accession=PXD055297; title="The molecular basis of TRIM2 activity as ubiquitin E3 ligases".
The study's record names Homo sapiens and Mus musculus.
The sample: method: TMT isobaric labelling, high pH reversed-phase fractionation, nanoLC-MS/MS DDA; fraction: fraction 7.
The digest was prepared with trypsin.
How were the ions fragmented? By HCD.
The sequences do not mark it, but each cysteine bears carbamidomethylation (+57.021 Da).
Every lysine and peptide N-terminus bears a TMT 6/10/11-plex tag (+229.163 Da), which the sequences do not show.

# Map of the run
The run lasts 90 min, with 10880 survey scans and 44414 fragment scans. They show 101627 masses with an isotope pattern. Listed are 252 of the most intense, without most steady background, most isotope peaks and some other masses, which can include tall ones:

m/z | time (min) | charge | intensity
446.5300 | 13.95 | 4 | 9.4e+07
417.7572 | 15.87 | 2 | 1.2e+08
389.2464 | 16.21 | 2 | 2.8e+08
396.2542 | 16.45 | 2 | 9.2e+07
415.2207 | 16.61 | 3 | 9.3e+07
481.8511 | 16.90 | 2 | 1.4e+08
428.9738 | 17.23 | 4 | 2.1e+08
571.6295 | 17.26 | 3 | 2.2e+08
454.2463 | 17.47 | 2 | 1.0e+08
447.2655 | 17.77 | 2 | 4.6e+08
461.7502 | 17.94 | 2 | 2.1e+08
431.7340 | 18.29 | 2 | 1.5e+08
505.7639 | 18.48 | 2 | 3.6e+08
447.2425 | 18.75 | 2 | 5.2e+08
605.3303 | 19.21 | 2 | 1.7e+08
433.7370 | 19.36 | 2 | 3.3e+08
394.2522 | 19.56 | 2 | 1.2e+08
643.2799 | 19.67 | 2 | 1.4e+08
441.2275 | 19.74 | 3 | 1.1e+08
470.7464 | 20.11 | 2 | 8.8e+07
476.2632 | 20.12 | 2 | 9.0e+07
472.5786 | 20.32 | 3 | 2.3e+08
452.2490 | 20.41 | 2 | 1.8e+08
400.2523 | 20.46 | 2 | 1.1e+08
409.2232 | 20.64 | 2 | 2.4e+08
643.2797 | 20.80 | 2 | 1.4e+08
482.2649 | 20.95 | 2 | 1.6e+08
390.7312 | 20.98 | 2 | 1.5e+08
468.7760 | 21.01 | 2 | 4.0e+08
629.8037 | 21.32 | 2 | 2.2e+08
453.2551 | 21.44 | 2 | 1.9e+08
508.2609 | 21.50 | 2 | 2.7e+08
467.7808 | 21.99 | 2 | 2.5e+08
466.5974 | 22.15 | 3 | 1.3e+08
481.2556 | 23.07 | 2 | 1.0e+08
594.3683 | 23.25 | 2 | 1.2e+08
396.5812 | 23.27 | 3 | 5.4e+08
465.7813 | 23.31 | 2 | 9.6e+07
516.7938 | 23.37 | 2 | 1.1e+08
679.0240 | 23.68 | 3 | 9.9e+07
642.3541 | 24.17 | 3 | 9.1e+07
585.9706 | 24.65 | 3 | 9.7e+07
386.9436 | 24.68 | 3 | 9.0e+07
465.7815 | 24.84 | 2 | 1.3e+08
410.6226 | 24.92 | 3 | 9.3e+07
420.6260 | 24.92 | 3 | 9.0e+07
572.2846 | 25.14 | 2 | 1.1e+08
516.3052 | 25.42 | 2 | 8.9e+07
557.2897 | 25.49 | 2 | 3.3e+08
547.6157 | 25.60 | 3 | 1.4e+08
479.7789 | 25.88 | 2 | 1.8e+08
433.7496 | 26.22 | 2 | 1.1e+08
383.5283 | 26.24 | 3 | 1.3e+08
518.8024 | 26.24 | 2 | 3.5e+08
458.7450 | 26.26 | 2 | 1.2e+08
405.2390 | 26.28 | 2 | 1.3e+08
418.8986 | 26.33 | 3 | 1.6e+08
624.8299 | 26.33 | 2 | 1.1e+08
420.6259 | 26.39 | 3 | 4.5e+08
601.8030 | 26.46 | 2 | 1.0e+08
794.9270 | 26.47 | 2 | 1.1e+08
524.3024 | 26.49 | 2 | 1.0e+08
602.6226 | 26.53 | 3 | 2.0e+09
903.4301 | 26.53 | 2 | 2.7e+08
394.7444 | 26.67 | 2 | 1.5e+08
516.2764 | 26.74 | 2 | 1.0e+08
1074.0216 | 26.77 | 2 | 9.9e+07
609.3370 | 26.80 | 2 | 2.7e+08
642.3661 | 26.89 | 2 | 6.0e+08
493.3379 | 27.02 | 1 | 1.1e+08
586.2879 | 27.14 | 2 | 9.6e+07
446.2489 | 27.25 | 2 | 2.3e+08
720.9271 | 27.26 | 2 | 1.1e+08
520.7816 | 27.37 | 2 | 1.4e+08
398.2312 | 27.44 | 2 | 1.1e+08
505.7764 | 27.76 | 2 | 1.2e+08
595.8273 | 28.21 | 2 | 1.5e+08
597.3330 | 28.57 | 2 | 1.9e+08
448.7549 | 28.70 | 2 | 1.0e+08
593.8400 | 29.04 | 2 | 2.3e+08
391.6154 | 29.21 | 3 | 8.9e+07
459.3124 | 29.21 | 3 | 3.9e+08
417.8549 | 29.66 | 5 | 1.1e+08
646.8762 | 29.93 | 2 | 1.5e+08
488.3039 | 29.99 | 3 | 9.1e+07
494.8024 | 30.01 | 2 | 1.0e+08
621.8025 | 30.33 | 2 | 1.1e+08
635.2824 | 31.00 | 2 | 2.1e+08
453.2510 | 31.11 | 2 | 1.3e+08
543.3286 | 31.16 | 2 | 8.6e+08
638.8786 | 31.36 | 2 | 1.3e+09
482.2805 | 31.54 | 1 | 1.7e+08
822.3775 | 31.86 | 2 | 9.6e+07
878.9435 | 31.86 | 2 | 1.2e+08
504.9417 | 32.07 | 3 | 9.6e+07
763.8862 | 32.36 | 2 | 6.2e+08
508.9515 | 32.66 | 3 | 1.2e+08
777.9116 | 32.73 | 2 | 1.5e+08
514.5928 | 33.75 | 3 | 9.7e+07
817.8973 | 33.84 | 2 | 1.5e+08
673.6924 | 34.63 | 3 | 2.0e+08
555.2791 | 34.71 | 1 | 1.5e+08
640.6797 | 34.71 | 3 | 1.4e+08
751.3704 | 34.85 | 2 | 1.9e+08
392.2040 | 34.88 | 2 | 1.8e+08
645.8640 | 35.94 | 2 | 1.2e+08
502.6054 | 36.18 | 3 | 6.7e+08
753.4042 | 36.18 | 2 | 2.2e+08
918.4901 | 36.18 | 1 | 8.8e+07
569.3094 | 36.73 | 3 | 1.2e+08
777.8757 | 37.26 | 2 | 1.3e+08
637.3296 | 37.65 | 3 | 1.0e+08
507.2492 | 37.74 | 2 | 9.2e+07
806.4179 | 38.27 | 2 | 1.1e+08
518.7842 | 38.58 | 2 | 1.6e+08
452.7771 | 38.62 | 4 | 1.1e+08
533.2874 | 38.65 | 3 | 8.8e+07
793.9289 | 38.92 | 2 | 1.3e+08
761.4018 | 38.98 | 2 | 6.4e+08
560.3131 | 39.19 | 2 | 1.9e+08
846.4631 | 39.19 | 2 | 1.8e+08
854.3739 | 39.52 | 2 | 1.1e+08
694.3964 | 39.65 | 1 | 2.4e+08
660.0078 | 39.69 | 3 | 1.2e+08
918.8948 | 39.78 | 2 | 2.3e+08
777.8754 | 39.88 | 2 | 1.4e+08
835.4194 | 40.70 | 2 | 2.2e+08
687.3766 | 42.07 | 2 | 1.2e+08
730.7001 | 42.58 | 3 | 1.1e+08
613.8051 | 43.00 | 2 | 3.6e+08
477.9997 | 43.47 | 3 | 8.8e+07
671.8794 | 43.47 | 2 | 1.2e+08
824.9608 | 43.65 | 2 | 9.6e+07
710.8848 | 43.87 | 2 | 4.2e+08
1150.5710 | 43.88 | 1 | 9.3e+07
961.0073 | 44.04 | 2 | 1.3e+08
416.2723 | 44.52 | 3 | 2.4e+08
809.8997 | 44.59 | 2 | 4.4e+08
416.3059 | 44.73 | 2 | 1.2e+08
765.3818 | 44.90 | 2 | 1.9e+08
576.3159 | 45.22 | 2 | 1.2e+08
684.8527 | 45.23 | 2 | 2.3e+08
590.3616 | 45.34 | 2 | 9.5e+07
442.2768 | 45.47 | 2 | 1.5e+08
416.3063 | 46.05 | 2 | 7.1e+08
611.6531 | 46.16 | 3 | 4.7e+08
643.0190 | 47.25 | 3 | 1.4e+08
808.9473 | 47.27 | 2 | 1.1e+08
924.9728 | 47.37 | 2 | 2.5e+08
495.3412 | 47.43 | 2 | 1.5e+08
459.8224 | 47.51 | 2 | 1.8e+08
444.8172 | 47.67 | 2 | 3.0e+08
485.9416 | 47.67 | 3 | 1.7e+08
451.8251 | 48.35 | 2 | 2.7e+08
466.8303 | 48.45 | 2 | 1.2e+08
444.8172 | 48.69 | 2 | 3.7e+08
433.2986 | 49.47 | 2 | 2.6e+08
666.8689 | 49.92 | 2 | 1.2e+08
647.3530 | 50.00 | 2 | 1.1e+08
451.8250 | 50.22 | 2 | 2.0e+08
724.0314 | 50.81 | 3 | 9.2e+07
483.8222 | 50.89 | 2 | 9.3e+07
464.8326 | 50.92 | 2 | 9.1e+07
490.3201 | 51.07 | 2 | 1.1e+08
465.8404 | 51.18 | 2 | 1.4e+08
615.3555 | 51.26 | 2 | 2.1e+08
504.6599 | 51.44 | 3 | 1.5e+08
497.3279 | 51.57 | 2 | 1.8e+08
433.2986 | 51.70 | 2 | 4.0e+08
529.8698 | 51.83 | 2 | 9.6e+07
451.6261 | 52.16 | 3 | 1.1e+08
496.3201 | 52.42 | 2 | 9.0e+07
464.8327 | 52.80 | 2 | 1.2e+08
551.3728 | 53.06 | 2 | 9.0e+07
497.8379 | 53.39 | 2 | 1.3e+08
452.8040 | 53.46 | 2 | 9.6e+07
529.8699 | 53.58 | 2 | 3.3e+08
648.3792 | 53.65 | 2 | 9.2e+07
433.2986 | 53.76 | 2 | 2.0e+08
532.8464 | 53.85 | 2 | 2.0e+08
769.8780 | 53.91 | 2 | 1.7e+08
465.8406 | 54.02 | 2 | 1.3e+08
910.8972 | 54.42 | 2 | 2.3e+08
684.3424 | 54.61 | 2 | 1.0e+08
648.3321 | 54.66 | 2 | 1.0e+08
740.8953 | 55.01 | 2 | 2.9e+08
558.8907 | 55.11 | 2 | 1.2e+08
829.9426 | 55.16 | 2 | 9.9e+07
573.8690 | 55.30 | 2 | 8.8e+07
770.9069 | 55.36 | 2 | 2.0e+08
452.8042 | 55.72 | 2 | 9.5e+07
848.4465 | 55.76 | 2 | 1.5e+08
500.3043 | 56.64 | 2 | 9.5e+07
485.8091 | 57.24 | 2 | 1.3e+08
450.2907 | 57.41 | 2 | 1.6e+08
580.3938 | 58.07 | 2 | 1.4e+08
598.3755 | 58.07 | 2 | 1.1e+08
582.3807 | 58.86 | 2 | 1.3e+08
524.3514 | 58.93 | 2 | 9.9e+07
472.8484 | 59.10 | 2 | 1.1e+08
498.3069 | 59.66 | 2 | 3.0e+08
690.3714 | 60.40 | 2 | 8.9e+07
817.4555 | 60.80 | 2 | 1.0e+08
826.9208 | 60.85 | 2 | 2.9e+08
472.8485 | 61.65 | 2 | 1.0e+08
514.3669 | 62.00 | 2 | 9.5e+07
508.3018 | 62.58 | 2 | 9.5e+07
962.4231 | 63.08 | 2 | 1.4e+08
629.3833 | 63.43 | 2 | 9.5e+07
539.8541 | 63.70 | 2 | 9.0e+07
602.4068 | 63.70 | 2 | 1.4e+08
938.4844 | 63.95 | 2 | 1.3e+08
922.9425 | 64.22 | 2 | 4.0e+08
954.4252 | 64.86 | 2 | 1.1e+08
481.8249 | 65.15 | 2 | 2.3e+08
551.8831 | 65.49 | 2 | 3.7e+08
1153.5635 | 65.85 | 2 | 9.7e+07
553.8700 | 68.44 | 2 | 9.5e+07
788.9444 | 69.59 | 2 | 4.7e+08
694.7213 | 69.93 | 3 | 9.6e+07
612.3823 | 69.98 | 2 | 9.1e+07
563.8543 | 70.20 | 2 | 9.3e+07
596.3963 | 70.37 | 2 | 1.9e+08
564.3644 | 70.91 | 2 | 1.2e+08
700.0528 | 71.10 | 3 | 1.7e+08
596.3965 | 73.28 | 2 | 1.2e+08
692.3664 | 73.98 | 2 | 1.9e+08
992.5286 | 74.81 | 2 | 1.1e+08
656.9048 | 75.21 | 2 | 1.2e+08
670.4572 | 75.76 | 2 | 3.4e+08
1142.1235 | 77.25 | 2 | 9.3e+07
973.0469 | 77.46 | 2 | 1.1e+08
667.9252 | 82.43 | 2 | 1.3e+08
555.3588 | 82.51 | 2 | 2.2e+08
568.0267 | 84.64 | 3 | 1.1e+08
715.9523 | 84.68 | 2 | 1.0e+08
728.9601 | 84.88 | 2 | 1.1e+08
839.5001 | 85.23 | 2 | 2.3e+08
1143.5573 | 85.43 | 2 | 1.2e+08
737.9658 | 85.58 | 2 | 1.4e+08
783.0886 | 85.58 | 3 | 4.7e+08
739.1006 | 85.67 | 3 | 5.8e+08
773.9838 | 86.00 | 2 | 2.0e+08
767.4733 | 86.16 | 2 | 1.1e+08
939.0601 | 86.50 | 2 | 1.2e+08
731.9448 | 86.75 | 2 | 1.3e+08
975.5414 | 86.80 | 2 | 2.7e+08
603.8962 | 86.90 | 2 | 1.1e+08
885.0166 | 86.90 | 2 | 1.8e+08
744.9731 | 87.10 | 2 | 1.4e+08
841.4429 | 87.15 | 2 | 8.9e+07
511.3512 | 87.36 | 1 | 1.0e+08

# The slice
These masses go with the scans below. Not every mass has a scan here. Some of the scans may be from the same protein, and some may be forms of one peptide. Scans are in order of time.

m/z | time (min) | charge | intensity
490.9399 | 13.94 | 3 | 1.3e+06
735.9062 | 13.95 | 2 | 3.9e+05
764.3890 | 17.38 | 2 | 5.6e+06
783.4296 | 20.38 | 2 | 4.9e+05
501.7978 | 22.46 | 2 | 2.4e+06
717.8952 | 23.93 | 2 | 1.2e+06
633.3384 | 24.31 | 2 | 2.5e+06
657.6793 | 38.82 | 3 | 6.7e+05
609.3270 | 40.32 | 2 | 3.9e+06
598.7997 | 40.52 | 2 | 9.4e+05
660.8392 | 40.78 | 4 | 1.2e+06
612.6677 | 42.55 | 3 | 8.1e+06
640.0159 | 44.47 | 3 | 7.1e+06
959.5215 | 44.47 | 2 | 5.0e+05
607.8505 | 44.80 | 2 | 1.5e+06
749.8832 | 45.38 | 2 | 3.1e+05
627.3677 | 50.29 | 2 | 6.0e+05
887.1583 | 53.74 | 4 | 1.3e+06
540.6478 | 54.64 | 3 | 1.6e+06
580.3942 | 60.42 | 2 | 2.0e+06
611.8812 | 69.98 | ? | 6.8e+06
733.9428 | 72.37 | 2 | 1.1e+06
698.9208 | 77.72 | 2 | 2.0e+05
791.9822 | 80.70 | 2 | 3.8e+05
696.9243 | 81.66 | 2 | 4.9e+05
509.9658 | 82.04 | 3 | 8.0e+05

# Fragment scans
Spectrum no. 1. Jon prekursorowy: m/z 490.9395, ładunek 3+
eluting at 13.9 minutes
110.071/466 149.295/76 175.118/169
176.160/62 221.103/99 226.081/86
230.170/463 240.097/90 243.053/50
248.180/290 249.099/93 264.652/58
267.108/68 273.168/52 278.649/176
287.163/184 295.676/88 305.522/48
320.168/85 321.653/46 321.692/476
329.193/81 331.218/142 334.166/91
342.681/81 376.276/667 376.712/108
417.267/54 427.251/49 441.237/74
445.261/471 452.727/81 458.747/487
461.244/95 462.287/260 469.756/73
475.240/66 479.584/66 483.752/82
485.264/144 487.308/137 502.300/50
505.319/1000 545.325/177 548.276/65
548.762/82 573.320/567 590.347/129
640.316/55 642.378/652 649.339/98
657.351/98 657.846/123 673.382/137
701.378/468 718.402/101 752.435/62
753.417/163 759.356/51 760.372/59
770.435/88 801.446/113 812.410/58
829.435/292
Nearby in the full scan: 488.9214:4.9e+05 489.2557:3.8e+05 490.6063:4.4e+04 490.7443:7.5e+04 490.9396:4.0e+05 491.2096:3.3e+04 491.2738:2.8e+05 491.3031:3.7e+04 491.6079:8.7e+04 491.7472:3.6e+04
Assignments: 110.071 [imm H] | 230.170 [intact tag] | 249.099 [internal HE-H2O] | 267.108 [internal HE] | 321.692 [y3²⁺] | 331.218 [b1] | 376.276 [y1] | 376.712 [y4-H2O²⁺] | 417.267 [a2] | 427.251 [b2-H2O] | 441.237 [y5-NH3²⁺] | 445.261 [b2] | 475.240 [b6-NH3²⁺] | 483.752 [b6²⁺] | 485.264 [prec-NH3³⁺] | 487.308 [y2-H2O] | 505.319 [y2] | 545.325 [a3] | 548.276 [b7²⁺] | 573.320 [b3] | 642.378 [y3] | 673.382 [a4] | 701.378 [b4] | 753.417 [y4-NH3] | 770.435 [y4] | 801.446 [a5] | 812.410 [b5-NH3] | 829.435 [b5]
Peptide call: TNQQQHEK
Certainty: near certain

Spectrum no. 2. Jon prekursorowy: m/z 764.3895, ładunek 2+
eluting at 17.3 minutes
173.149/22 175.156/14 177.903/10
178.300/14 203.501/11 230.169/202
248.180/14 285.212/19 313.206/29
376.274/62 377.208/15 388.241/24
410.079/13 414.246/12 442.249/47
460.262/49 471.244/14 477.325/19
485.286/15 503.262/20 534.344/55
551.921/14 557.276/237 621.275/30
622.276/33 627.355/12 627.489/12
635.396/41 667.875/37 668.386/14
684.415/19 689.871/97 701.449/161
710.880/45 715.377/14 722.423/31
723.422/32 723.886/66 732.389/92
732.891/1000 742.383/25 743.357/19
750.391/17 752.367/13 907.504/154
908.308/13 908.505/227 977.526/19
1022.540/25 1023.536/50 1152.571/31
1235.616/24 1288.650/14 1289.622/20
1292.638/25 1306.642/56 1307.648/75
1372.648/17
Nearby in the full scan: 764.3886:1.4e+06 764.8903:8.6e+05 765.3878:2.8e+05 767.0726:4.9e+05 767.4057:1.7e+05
Assignments: 230.169 [intact tag] | 376.274 [y1] | 377.208 [b1] | 442.249 [b2-CH4SO] | 503.262 [y7-NH3²⁺] | 557.276 [b3-CH4SO] | 621.275 [b3] | 723.422 [y4] | 732.389 [prec-CH4SO²⁺] | 907.504 [y6] | 1022.540 [y7]
Peptide call: M[Oxidation]EDSPTM[Oxidation]VK
Certainty: very likely

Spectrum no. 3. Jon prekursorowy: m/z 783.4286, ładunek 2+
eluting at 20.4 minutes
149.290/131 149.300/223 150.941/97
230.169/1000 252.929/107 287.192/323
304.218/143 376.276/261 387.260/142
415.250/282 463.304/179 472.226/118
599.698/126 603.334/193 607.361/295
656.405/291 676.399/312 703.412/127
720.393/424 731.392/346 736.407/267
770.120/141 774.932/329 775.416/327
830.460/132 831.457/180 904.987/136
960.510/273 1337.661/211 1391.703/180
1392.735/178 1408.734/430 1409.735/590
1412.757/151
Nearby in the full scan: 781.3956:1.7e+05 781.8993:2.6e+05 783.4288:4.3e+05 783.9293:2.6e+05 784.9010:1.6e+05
Assignments: 230.169 [intact tag] | 287.192 [b1] | 376.276 [y1] | 387.260 [a2] | 415.250 [b2] | 463.304 [y2] | 603.334 [b4] | 607.361 [y4] | 731.392 [b5] | 736.407 [y5] | 774.932 [prec-NH3²⁺] | 830.460 [b6]
Peptide call: GQSTQVEGSSK
Certainty: near certain

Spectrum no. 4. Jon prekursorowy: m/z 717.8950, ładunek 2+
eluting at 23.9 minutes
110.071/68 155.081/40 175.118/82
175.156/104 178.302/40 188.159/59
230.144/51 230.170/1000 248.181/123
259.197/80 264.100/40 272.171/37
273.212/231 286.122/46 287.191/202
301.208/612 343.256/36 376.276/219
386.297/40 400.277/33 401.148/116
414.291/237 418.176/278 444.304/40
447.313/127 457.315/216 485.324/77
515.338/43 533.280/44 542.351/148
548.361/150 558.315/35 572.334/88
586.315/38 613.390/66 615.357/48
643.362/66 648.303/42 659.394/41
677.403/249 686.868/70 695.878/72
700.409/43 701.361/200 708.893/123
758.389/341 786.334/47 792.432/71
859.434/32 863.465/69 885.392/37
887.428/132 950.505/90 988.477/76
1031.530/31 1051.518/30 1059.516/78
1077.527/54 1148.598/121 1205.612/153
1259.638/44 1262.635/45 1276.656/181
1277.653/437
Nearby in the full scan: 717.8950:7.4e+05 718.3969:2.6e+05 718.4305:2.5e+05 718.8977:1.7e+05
Assignments: 230.170 [intact tag] | 259.197 [a1] | 287.191 [b1] | 376.276 [y1] | 447.313 [y2] | 548.361 [y3] | 643.362 [b5] | 659.394 [y4-H2O] | 677.403 [y4] | 708.893 [prec-H2O²⁺] | 758.389 [b6] | 792.432 [y5] | 859.434 [a7] | 863.465 [y6] | 887.428 [b7] | 950.505 [y7] | 988.477 [b8] | 1059.516 [b9] | 1148.598 [y9]
Peptide call: GPTSADETAK
Certainty: near certain

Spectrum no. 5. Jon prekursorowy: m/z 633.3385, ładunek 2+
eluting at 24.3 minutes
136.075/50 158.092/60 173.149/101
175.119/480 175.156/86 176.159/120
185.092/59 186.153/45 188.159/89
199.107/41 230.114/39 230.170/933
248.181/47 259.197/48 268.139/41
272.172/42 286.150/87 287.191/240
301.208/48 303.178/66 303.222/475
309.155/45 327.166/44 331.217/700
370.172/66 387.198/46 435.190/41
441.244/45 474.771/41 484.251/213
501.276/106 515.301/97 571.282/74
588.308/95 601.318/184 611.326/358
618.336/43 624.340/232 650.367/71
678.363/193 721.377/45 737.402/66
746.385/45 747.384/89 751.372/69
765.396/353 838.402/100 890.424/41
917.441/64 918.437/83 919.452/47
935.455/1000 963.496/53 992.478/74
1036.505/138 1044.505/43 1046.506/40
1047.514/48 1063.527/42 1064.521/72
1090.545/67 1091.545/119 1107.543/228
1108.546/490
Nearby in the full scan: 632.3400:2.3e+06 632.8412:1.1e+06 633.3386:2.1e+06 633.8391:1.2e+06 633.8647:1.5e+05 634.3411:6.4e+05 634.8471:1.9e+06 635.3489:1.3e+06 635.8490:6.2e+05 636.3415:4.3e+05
Assignments: 136.075 [imm Y] | 158.092 [y1-NH3] | 175.119 [y1] | 185.092 [internal PS] | 199.107 [internal PT] | 230.114 [internal TQ] | 230.170 [intact tag] | 286.150 [y2-NH3] | 303.178 [y2] | 303.222 [a1] | 309.155 [internal PTQ-H2O] | 327.166 [internal PTQ] | 331.217 [b1] | 387.198 [y3-NH3] | 435.190 [internal PSYS] | 484.251 [y4-NH3] | 501.276 [y4] | 515.301 [b3] | 571.282 [y5-NH3] | 588.308 [y5] | 650.367 [a4] | 678.363 [b4] | 737.402 [a5] | 747.384 [b5-H2O] | 751.372 [y6] | 765.396 [b5] | 838.402 [y7] | 917.441 [y8-H2O] | 918.437 [y8-NH3] | 935.455 [y8] | 963.496 [b7] | 1091.545 [b8]
Peptide call: TPSYSPTQR
Certainty: near certain

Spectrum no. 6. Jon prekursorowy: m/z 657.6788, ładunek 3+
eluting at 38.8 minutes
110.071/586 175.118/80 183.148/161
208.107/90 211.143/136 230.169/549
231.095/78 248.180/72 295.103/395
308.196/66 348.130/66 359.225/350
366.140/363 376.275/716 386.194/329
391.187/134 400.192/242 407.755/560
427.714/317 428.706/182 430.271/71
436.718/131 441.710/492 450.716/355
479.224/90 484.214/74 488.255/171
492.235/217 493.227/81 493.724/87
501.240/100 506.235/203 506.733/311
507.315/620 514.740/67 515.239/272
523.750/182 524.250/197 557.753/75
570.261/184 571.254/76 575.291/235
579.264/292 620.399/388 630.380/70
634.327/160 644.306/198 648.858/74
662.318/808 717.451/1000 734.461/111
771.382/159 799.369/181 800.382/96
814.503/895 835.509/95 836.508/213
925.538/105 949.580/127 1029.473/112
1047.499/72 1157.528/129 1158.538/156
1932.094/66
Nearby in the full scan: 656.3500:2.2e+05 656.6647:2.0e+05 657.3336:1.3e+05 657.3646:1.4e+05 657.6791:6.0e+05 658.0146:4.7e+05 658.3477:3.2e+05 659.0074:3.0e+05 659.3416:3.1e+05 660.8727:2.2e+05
Assignments: 110.071 [imm H] | 183.148 [internal PL-CO] | 211.143 [internal PL] | 230.169 [intact tag] | 231.095 [internal TE] | 308.196 [internal PPL] | 359.225 [y4²⁺] | 376.275 [y1] | 391.187 [b5-H2O²⁺] | 400.192 [b5²⁺] | 407.755 [y5²⁺] | 441.710 [b6-H2O²⁺] | 450.716 [b6²⁺] | 488.255 [b2] | 506.235 [b7-H2O²⁺] | 507.315 [y2] | 515.239 [b7²⁺] | 570.261 [b8-H2O²⁺] | 575.291 [b3] | 579.264 [b8²⁺] | 620.399 [y3] | 634.327 [a4] | 644.306 [b4-H2O] | 662.318 [b4] | 717.451 [y4] | 771.382 [a5] | 799.369 [b5] | 814.503 [y5] | 925.538 [y6-NH3] | 1029.473 [b7] | 1157.528 [b8] | 1158.538 [b8 M+1]
Peptide call: EESSHTEQPPLMK
Certainty: near certain

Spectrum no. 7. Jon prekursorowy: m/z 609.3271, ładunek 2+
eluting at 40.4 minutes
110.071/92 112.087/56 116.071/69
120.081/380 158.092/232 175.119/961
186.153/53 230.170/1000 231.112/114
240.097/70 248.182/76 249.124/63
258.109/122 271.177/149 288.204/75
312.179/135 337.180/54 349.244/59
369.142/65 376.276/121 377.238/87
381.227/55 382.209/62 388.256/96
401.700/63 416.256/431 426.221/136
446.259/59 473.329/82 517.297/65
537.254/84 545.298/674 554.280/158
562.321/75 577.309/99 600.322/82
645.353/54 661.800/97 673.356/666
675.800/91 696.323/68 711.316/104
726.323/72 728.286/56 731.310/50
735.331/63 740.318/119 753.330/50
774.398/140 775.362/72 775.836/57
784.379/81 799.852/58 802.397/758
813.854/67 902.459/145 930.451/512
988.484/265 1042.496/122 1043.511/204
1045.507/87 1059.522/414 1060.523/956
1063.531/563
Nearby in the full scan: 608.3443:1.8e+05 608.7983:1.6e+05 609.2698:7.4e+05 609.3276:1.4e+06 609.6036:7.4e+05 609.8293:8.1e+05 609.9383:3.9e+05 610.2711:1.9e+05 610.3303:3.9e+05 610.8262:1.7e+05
Assignments: 112.087 [imm R-NH3] | 158.092 [y1-NH3] | 175.119 [y1] | 230.170 [intact tag] | 240.097 [internal EQ-H2O] | 258.109 [internal EQ] | 271.177 [y2-NH3] | 288.204 [y2] | 337.180 [y5²⁺] | 388.256 [a1] | 401.700 [y6²⁺] | 416.256 [b1] | 517.297 [a2] | 545.298 [b2] | 600.322 [prec-H2O²⁺] | 645.353 [a3] | 673.356 [b3] | 774.398 [a4] | 784.379 [b4-H2O] | 802.397 [b4] | 902.459 [a5] | 930.451 [b5]
Peptide call: WEQEQIR
Certainty: near certain

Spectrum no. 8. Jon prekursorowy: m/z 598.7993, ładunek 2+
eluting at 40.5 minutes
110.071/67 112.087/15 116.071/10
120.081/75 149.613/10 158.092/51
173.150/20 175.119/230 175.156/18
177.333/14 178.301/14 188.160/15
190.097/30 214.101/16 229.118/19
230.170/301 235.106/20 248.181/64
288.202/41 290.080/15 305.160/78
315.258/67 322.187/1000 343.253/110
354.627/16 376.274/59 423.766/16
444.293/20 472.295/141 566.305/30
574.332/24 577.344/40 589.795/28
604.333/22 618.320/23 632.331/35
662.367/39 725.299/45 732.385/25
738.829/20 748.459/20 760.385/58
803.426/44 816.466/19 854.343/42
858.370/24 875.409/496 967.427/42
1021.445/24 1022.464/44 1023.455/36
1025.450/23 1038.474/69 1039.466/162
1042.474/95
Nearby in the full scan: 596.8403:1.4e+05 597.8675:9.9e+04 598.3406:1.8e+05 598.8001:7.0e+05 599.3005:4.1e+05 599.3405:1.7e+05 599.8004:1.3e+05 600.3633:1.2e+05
Assignments: 112.087 [imm R-NH3] | 120.081 [imm F] | 158.092 [y1-NH3] | 175.119 [y1] | 230.170 [intact tag] | 290.080 [internal EC] | 305.160 [y2-NH3] | 315.258 [a1] | 322.187 [y2] | 343.253 [b1] | 472.295 [b2] | 589.795 [prec-H2O²⁺] | 604.333 [a3] | 632.331 [b3] | 725.299 [y5] | 732.385 [a4] | 760.385 [b4] | 854.343 [y6] | 875.409 [b5]
Peptide call: LECQDFR
Certainty: near certain

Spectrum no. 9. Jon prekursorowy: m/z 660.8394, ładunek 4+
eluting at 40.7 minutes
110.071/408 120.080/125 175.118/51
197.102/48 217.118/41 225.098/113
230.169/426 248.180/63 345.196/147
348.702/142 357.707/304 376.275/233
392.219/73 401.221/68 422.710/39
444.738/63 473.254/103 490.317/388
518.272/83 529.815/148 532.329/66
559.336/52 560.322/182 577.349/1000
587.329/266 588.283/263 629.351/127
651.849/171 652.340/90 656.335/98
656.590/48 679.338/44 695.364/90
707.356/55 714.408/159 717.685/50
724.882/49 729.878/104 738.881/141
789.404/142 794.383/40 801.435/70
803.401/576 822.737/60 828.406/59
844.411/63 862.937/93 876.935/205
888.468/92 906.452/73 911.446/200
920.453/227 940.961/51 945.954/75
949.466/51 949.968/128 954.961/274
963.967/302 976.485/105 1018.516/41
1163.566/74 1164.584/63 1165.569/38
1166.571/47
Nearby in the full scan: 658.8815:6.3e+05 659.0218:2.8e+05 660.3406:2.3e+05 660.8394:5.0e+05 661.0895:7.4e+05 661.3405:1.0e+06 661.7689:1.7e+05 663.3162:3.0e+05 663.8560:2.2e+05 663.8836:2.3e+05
Assignments: 110.071 [imm H] | 120.080 [imm F] | 197.102 [internal SH-CO] | 225.098 [internal SH] | 230.169 [intact tag] | 348.702 [y4-H2O²⁺] | 357.707 [y4²⁺] | 376.275 [y1] | 392.219 [y5-H2O²⁺] | 401.221 [y5²⁺] | 444.738 [y6²⁺] | 473.254 [b2] | 490.317 [y2] | 518.272 [y7²⁺] | 529.815 [b5²⁺] | 559.336 [y3-H2O] | 560.322 [y3-NH3] | 577.349 [y3] | 587.329 [b6²⁺] | 588.283 [b3] | 651.849 [b7²⁺] | 656.335 [prec-H2O⁴⁺] | 656.590 [prec-H2O⁴⁺ M+1] | 695.364 [b8²⁺] | 714.408 [y4] | 717.685 [b15³⁺] | 729.878 [b9-H2O²⁺] | 738.881 [b9²⁺] | 801.435 [y5] | 803.401 [b10²⁺] | 876.935 [b11²⁺] | 888.468 [y6] | 911.446 [b12-H2O²⁺] | 920.453 [b12²⁺] | 954.961 [b13-H2O²⁺] | 963.967 [b13²⁺] | 1018.516 [y7-NH3] | 1164.584 [y8]
Peptide call: QDDIKDESSEFSSHSNK
Certainty: very likely

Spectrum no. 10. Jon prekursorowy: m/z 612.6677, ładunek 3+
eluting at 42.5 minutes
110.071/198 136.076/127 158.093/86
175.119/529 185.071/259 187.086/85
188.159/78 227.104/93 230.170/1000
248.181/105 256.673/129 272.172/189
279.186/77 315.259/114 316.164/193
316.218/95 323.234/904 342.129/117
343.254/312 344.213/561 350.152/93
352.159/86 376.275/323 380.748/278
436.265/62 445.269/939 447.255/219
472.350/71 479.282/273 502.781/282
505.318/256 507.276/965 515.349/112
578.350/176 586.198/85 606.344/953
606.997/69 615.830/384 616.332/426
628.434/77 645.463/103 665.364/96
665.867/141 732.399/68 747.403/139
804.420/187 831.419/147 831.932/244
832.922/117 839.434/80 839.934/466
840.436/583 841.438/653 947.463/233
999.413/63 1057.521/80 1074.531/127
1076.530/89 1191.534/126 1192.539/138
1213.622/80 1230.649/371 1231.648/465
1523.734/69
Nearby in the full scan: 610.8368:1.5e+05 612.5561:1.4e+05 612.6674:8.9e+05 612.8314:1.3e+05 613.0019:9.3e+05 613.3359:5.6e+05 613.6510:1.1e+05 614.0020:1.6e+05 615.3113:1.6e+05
Assignments: 136.076 [imm Y] | 158.093 [y1-NH3] | 175.119 [y1] | 227.104 [internal PE] | 230.170 [intact tag] | 316.218 [a1] | 323.234 [y3²⁺] | 342.129 [internal PED] | 344.213 [b1] | 380.748 [y4²⁺] | 436.265 [y5-H2O²⁺] | 445.269 [y5²⁺] | 479.282 [a2] | 502.781 [y6²⁺] | 507.276 [b2] | 515.349 [y2-NH3] | 578.350 [a3] | 586.198 [internal PEDED] | 606.344 [b3] | 606.997 [prec-NH3³⁺] | 615.830 [y8²⁺] | 616.332 [y8²⁺ M+1] | 628.434 [y3-NH3] | 645.463 [y3] | 665.364 [y9²⁺] | 665.867 [y9²⁺ M+1] | 947.463 [b6] | 1191.534 [b8] | 1192.539 [b8 M+1] | 1213.622 [y8-NH3] | 1230.649 [y8] | 1231.648 [y8 M+1]
Peptide call: NYVPEDEDLKR
Certainty: near certain

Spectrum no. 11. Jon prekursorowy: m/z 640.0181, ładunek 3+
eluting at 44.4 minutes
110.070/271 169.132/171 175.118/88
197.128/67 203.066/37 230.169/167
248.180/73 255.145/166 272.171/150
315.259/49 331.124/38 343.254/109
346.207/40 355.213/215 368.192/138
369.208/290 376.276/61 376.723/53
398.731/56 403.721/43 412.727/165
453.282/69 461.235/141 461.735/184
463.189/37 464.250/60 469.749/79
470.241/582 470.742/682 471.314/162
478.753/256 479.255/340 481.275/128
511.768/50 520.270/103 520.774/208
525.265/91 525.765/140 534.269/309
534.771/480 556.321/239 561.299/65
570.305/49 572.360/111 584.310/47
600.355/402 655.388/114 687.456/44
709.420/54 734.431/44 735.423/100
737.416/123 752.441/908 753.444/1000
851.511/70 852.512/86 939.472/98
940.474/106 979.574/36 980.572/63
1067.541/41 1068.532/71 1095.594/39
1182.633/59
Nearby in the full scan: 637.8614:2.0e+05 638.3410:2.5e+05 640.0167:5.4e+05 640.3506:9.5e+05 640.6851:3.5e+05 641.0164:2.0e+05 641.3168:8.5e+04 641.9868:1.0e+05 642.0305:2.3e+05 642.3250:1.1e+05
Assignments: 110.070 [imm H] | 169.132 [internal VP-CO] | 175.118 [y1] | 197.128 [internal VP] | 203.066 [internal SD] | 230.169 [intact tag] | 255.145 [y2-NH3] | 272.171 [y2] | 315.259 [a1] | 331.124 [internal SDQ] | 343.254 [b1] | 368.192 [internal PVGN] | 369.208 [b4²⁺] | 376.723 [y7²⁺] | 403.721 [b5-H2O²⁺] | 412.727 [b5²⁺] | 461.235 [b6-H2O²⁺] | 470.241 [b6²⁺] | 470.742 [b6²⁺ M+1] | 471.314 [b2] | 481.275 [internal PVGNI] | 525.265 [b7-H2O²⁺] | 534.269 [b7²⁺] | 556.321 [y5] | 572.360 [a3] | 600.355 [b3] | 655.388 [y6] | 709.420 [a4] | 735.423 [y7-NH3] | 737.416 [b4] | 752.441 [y7] | 851.511 [y8] | 939.472 [b6] | 940.474 [b6 M+1] | 979.574 [y9] | 1067.541 [b7]
Peptide call: IQEHSDQVPVGNIPR
Certainty: near certain

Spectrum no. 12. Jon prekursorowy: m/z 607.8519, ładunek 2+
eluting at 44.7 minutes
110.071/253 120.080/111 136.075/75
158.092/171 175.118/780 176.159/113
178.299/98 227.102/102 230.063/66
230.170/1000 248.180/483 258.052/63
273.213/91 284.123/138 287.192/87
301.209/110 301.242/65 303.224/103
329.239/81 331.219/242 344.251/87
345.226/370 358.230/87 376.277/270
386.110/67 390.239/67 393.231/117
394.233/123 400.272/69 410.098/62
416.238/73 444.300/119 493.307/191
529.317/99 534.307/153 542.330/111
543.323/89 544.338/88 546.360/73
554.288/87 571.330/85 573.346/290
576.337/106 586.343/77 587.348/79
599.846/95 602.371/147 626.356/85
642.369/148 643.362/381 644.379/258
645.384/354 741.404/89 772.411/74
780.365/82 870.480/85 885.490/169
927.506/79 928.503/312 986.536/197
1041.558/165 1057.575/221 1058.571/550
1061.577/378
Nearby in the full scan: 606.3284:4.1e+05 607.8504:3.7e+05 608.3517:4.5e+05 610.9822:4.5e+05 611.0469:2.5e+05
Assignments: 158.092 [y1-NH3] | 175.118 [y1] | 230.170 [intact tag] | 284.123 [internal PEG] | 303.224 [a1] | 331.219 [b1] | 345.226 [y3] | 444.300 [b2] | 554.288 [y5-NH3] | 571.330 [y5] | 573.346 [b3] | 642.369 [y6] | 644.379 [b4] | 870.480 [b6] | 927.506 [b7]
Peptide call: TLEAPEGIR
Certainty: near certain

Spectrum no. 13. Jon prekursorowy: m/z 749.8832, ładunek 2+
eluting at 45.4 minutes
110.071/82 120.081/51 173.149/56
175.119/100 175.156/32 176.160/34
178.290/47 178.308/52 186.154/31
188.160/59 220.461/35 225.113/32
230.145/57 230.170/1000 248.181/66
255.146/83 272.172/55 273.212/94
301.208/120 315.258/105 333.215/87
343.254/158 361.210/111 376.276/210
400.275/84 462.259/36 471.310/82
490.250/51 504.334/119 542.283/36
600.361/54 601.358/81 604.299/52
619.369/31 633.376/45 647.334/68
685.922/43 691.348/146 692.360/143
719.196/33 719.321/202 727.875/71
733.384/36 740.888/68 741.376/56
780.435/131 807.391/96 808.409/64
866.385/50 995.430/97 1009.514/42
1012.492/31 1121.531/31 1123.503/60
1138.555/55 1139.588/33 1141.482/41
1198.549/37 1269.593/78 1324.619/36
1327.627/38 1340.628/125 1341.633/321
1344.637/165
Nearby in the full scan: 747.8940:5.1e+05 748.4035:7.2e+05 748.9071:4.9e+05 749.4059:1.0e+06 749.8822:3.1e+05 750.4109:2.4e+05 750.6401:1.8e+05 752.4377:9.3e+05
Assignments: 120.081 [imm F] | 230.170 [intact tag] | 333.215 [a1] | 361.210 [b1] | 376.276 [y1] | 462.259 [a2] | 490.250 [b2] | 504.334 [y2] | 604.299 [b3] | 633.376 [y3] | 719.321 [b4] | 741.376 [prec-NH3²⁺] | 866.385 [b5] | 995.430 [b6] | 1009.514 [y6] | 1121.531 [y7-NH3] | 1138.555 [y7]
Peptide call: MENDFEQK
Certainty: near certain

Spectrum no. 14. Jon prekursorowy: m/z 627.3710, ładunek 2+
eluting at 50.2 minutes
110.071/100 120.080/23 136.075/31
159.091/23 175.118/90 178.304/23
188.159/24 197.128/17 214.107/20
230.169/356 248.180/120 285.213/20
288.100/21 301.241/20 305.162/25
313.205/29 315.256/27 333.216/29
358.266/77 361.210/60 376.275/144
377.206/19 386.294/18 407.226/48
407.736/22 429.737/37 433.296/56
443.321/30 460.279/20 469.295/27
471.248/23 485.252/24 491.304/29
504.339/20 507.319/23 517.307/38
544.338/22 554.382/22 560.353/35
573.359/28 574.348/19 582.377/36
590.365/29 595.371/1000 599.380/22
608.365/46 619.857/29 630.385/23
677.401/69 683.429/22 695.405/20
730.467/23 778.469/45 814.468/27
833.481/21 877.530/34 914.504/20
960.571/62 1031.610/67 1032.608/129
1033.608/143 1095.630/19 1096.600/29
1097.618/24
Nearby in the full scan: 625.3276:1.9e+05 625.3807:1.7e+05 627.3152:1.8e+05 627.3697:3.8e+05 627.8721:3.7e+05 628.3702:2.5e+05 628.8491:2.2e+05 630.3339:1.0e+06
Assignments: 230.169 [intact tag] | 358.266 [y1-H2O] | 376.275 [y1] | 377.206 [b1] | 469.295 [b3-CH4SO] | 507.319 [y2] | 582.377 [b4-CH4SO] | 595.371 [prec-CH4SO²⁺] | 608.365 [y3] | 683.429 [b5-CH4SO] | 778.469 [y5] | 814.468 [b6-CH4SO] | 877.530 [y6]
Peptide call: M[Oxidation]VGITMK
Certainty: likely

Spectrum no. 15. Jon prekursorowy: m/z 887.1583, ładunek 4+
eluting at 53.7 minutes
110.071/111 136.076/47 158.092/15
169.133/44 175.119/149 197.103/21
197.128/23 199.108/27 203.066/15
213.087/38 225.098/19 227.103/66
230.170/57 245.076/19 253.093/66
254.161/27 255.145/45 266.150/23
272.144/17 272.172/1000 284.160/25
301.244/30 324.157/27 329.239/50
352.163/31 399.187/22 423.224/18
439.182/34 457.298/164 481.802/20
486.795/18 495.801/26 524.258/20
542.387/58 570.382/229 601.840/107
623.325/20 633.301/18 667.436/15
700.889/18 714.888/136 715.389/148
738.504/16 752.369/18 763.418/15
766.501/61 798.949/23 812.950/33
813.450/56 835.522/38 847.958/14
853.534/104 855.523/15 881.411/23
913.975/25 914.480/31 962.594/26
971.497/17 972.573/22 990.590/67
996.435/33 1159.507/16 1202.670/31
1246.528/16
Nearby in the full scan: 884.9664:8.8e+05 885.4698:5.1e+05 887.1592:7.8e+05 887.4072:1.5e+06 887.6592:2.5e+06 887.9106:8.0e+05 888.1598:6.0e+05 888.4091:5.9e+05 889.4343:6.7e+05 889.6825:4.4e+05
Assignments: 110.071 [imm H] | 136.076 [imm Y] | 158.092 [y1-NH3] | 169.133 [internal PV-CO] | 175.119 [y1] | 197.103 [internal SH-CO] | 197.128 [internal PV] | 199.108 [internal PE-CO] | 203.066 [internal SD] | 213.087 [internal PD] | 225.098 [internal SH] | 227.103 [internal PE] | 230.170 [intact tag] | 245.076 [internal ED] | 253.093 [internal HD] | 254.161 [y2-H2O] | 255.145 [y2-NH3] | 266.150 [internal PVS-H2O] | 272.172 [y2] | 284.160 [internal PVS] | 301.244 [a1] | 324.157 [internal PEP] | 329.239 [b1] | 352.163 [internal VHD] | 399.187 [internal PVSD] | 423.224 [internal PEPV] | 439.182 [internal PDPE] | 457.298 [b2] | 486.795 [b7-H2O²⁺] | 495.801 [b7²⁺] | 524.258 [y4] | 542.387 [a3] | 570.382 [b3] | 601.840 [b9²⁺] | 623.325 [y5] | 633.301 [internal PVSHPD] | 667.436 [b4] | 714.888 [b11²⁺] | 715.389 [b11²⁺ M+1] | 738.504 [a5] | 752.369 [y6] | 763.418 [b12²⁺] | 766.501 [b5] | 812.950 [b13²⁺] | 813.450 [b13²⁺ M+1] | 835.522 [b6-H2O] | 847.958 [b14-NH3²⁺] | 853.534 [b6] | 881.411 [y7] | 913.975 [b15²⁺] | 914.480 [b15²⁺ M+1] | 962.594 [a7] | 990.590 [b7] | 996.435 [y8] | 1159.507 [y9] | 1202.670 [b9] | 1246.528 [y10]
Peptide call: VQIPVSHPDPEPVSDNEDDSYDEEVHDPR
Certainty: near certain

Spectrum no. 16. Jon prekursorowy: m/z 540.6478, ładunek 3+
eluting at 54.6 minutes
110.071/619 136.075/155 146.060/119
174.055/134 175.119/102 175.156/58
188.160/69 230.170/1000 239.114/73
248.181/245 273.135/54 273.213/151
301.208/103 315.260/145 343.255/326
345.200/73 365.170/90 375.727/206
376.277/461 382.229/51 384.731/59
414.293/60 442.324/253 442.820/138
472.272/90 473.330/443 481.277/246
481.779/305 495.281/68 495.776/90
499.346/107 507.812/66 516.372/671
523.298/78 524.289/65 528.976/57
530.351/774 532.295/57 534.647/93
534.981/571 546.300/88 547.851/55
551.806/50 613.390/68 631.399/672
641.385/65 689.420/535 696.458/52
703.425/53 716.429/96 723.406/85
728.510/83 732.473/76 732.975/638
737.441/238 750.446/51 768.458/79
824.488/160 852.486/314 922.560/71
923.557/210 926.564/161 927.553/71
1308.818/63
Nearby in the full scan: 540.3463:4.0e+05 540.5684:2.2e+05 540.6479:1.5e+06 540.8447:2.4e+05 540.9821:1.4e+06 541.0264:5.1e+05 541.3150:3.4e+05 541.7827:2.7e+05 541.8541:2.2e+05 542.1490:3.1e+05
Assignments: 110.071 [imm H] | 136.075 [imm Y] | 230.170 [intact tag] | 239.114 [internal HT] | 315.260 [a1] | 343.255 [b1] | 375.727 [y5-H2O²⁺] | 376.277 [y1] | 384.731 [y5²⁺] | 442.324 [b2] | 473.330 [y2] | 495.281 [b6²⁺] | 499.346 [b3] | 530.351 [y3] | 534.647 [prec-H2O³⁺] | 613.390 [y4-H2O] | 631.399 [y4] | 689.420 [b4] | 750.446 [y5-H2O] | 768.458 [y5] | 824.488 [a5] | 852.486 [b5]
Peptide call: IVGW[Trp->Kynurenin]YHTGPK
Certainty: very likely

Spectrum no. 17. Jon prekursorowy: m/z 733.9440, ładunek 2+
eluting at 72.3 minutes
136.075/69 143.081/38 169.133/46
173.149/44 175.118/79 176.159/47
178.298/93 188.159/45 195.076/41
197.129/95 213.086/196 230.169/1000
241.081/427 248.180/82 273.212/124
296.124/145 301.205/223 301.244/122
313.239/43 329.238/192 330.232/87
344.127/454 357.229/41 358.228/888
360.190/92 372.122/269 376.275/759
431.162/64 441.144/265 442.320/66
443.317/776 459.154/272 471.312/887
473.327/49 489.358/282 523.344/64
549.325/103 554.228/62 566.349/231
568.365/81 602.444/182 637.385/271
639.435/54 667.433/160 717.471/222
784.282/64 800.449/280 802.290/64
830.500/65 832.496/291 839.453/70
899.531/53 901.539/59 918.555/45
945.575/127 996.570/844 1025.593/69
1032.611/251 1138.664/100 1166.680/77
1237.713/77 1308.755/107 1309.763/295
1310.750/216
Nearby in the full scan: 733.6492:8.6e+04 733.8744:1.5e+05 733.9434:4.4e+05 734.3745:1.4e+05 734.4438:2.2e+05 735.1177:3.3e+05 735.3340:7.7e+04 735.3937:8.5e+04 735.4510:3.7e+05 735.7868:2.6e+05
Assignments: 136.075 [imm Y] | 169.133 [internal PV-CO] | 197.129 [internal PV] | 230.169 [intact tag] | 273.212 [a1] | 301.205 [b1] | 330.232 [a2] | 358.228 [b2] | 360.190 [internal PVY] | 376.275 [y1] | 443.317 [a3] | 471.312 [b3] | 549.325 [y2-NH3] | 566.349 [y2] | 568.365 [b4] | 637.385 [y3] | 639.435 [a5] | 667.433 [b5] | 800.449 [y4] | 830.500 [b6] | 901.539 [b7] | 996.570 [y6] | 1166.680 [y8]
Peptide call: AGIPVYAW[Trp->Kynurenin]K
Certainty: very likely

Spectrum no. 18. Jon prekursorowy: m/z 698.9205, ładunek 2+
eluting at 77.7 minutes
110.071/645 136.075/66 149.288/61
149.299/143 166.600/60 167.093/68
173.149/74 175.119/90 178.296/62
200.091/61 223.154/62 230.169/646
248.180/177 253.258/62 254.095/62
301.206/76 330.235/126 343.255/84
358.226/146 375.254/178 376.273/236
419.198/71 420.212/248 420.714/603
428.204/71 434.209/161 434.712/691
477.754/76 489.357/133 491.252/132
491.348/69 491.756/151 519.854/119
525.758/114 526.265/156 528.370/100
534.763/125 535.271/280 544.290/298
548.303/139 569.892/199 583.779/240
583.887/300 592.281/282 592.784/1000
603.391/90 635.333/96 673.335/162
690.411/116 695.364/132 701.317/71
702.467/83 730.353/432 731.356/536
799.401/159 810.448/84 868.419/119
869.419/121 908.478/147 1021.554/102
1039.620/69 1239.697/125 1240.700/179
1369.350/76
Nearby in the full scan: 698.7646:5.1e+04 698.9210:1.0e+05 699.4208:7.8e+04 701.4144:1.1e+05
Assignments: 230.169 [intact tag] | 330.235 [a1] | 358.226 [b1] | 376.273 [y1] | 489.357 [y2] | 548.303 [b2] | 603.391 [y3] | 690.411 [prec-NH3²⁺] | 695.364 [b3] | 702.467 [y4] | 908.478 [b5] | 1021.554 [b6] | 1039.620 [y6]
Peptide call: QW[Trp->Kynurenin]FVNLK
Certainty: toss-up

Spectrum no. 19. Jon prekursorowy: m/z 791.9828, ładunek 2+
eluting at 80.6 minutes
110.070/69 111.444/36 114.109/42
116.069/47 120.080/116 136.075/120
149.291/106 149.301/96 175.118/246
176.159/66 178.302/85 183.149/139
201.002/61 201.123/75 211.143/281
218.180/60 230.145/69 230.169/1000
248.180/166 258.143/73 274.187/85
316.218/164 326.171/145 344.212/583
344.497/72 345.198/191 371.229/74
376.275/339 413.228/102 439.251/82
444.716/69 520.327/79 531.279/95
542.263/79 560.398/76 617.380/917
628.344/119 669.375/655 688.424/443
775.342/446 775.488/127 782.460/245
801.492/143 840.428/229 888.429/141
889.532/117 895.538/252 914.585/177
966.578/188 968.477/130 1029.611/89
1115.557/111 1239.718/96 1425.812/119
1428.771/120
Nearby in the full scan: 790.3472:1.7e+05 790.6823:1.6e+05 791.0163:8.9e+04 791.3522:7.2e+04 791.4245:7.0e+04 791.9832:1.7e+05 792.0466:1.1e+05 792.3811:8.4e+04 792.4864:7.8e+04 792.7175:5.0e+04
Assignments: 183.149 [internal PL-CO] | 211.143 [internal PL] | 230.169 [intact tag] | 316.218 [a1] | 326.171 [internal PLD] | 344.212 [b1] | 376.275 [y1] | 439.251 [internal PLDL] | 520.327 [y3] | 617.380 [y4] | 669.375 [b4] | 688.424 [y5] | 782.460 [b5] | 895.538 [b6] | 914.585 [y7] | 966.578 [b7] | 1029.611 [y8]
Peptide call: NPLDLIAPGSK
Certainty: near certain

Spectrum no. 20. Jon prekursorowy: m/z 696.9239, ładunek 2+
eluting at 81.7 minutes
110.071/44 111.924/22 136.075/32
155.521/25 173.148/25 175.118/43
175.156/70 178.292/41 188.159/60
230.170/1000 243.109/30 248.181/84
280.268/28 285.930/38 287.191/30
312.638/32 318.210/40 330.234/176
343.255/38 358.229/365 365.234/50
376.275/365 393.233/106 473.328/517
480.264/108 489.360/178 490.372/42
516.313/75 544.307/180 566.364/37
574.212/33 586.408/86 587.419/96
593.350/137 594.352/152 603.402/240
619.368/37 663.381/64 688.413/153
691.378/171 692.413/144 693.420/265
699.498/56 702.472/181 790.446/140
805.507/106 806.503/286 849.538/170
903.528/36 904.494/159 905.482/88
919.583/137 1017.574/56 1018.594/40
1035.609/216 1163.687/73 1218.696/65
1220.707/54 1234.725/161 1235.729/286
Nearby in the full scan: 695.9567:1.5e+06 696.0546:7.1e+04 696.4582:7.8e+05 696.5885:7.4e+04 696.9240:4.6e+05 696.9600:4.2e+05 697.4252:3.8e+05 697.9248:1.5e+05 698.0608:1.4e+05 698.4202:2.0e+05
Assignments: 230.170 [intact tag] | 330.234 [a1] | 358.229 [b1] | 376.275 [y1] | 489.360 [y2] | 516.313 [a2] | 544.307 [b2] | 603.402 [y3] | 663.381 [a3] | 688.413 [prec-NH3²⁺] | 691.378 [b3] | 702.472 [y4] | 790.446 [b4] | 849.538 [y5] | 904.494 [b5] | 1017.574 [b6] | 1018.594 [y6-NH3] | 1035.609 [y6]
Peptide call: QWFVNLK
Certainty: near certain
Probably co-isolated: YSLVIIPK, charge 2, m/z 695.96; its peaks: 473.328 [y2] | 480.264 [b2] | 586.408 [y3] | 593.350 [b3] | 692.413 [b4] | 699.498 [y4] | 805.507 [b5]

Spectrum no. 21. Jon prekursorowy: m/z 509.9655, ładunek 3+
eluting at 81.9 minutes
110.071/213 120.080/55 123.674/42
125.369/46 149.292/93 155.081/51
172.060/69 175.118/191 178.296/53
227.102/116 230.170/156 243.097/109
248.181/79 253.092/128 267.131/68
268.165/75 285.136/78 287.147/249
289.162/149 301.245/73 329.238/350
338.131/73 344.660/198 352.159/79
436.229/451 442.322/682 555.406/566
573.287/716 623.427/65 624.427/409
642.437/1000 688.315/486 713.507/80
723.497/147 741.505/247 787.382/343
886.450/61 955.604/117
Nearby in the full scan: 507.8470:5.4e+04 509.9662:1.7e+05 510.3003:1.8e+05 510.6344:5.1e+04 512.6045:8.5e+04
Assignments: 110.071 [imm H] | 120.080 [imm F] | 175.118 [y1] | 230.170 [intact tag] | 253.092 [internal DH] | 285.136 [internal HF] | 287.147 [y4²⁺] | 289.162 [y2] | 301.245 [a1] | 329.238 [b1] | 344.660 [y5²⁺] | 352.159 [internal VDH] | 436.229 [y3] | 442.322 [b2] | 555.406 [b3] | 573.287 [y4] | 624.427 [b4-H2O] | 642.437 [b4] | 688.315 [y5] | 713.507 [a5] | 723.497 [b5-H2O] | 741.505 [b5] | 787.382 [y6] | 886.450 [y7] | 955.604 [b7]
Peptide call: VLLSVVDHFNR
Certainty: near certain

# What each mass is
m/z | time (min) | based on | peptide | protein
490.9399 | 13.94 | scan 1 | TNQQQHEK | Paxbp1
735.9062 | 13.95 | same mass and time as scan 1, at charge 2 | TNQQQHEK | Paxbp1
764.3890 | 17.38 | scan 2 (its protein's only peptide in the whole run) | M[Oxidation]EDSPTM[Oxidation]VK | Slc14a1 (rests on one peptide)
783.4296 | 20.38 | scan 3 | GQSTQVEGSSK | Kmt2a
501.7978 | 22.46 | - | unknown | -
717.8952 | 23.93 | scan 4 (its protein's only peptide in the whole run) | GPTSADETAK | Trmt1l (rests on one peptide)
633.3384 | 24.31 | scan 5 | TPSYSPTQR | Kmt2a
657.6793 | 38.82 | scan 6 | EESSHTEQPPLMK | Kmt2a
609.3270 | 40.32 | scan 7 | WEQEQIR | Paxbp1
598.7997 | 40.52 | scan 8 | LECQDFR | Sfmbt1
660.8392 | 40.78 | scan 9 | QDDIKDESSEFSSHSNK | Paxbp1
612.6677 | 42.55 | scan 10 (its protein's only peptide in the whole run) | NYVPEDEDLKR | Ccdc12 (rests on one peptide)
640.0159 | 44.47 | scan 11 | IQEHSDQVPVGNIPR | Mcm7
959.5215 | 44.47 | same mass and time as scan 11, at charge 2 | IQEHSDQVPVGNIPR | Mcm7
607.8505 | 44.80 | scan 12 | TLEAPEGIR | Sfmbt1
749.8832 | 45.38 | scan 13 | MENDFEQK | Diaph1
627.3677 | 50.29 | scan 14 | M[Oxidation]VGITMK (uncertain) | Paxbp1, if the peptide is right
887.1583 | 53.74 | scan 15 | VQIPVSHPDPEPVSDNEDDSYDEEVHDPR | Tjp1
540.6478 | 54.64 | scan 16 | IVGW[Trp->Kynurenin]YHTGPK | Psmd7
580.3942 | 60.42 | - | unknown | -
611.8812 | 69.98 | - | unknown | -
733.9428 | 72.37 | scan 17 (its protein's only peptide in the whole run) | AGIPVYAW[Trp->Kynurenin]K | AHCY (rests on one peptide)
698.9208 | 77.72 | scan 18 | QW[Trp->Kynurenin]FVNLK (only a guess) | Paxbp1, if the peptide is right
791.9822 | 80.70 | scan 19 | NPLDLIAPGSK | Sfmbt1
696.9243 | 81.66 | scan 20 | QWFVNLK | Paxbp1
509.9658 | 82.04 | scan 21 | VLLSVVDHFNR | Psmd7

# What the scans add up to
- Scans 1, 7, 9 and 20: 4 peptides of PAX3- and PAX7-binding protein 1 (Paxbp1, P58501). These scans cover residues 314-320, 410-417, 490-506 and 837-843 of its 919 residues. Scans 14 and 18 may belong here too.
- Scans 3, 5 and 6: 3 peptides of Histone-lysine N-methyltransferase 2A (Kmt2a, P55200). These scans cover residues 1811-1823, 2148-2156 and 2498-2508 of its 3966 residues.
- Scans 8, 12 and 19: 3 peptides of Scm-like with four MBT domains protein 1 (Sfmbt1, Q9JMD1). These scans cover residues 116-124 and 157-174 of its 863 residues.
- Scans 16 and 21: 2 peptides of 26S proteasome non-ATPase regulatory subunit 7 (Psmd7, P26516). These scans cover residues 15-25 and 91-100 of its 321 residues.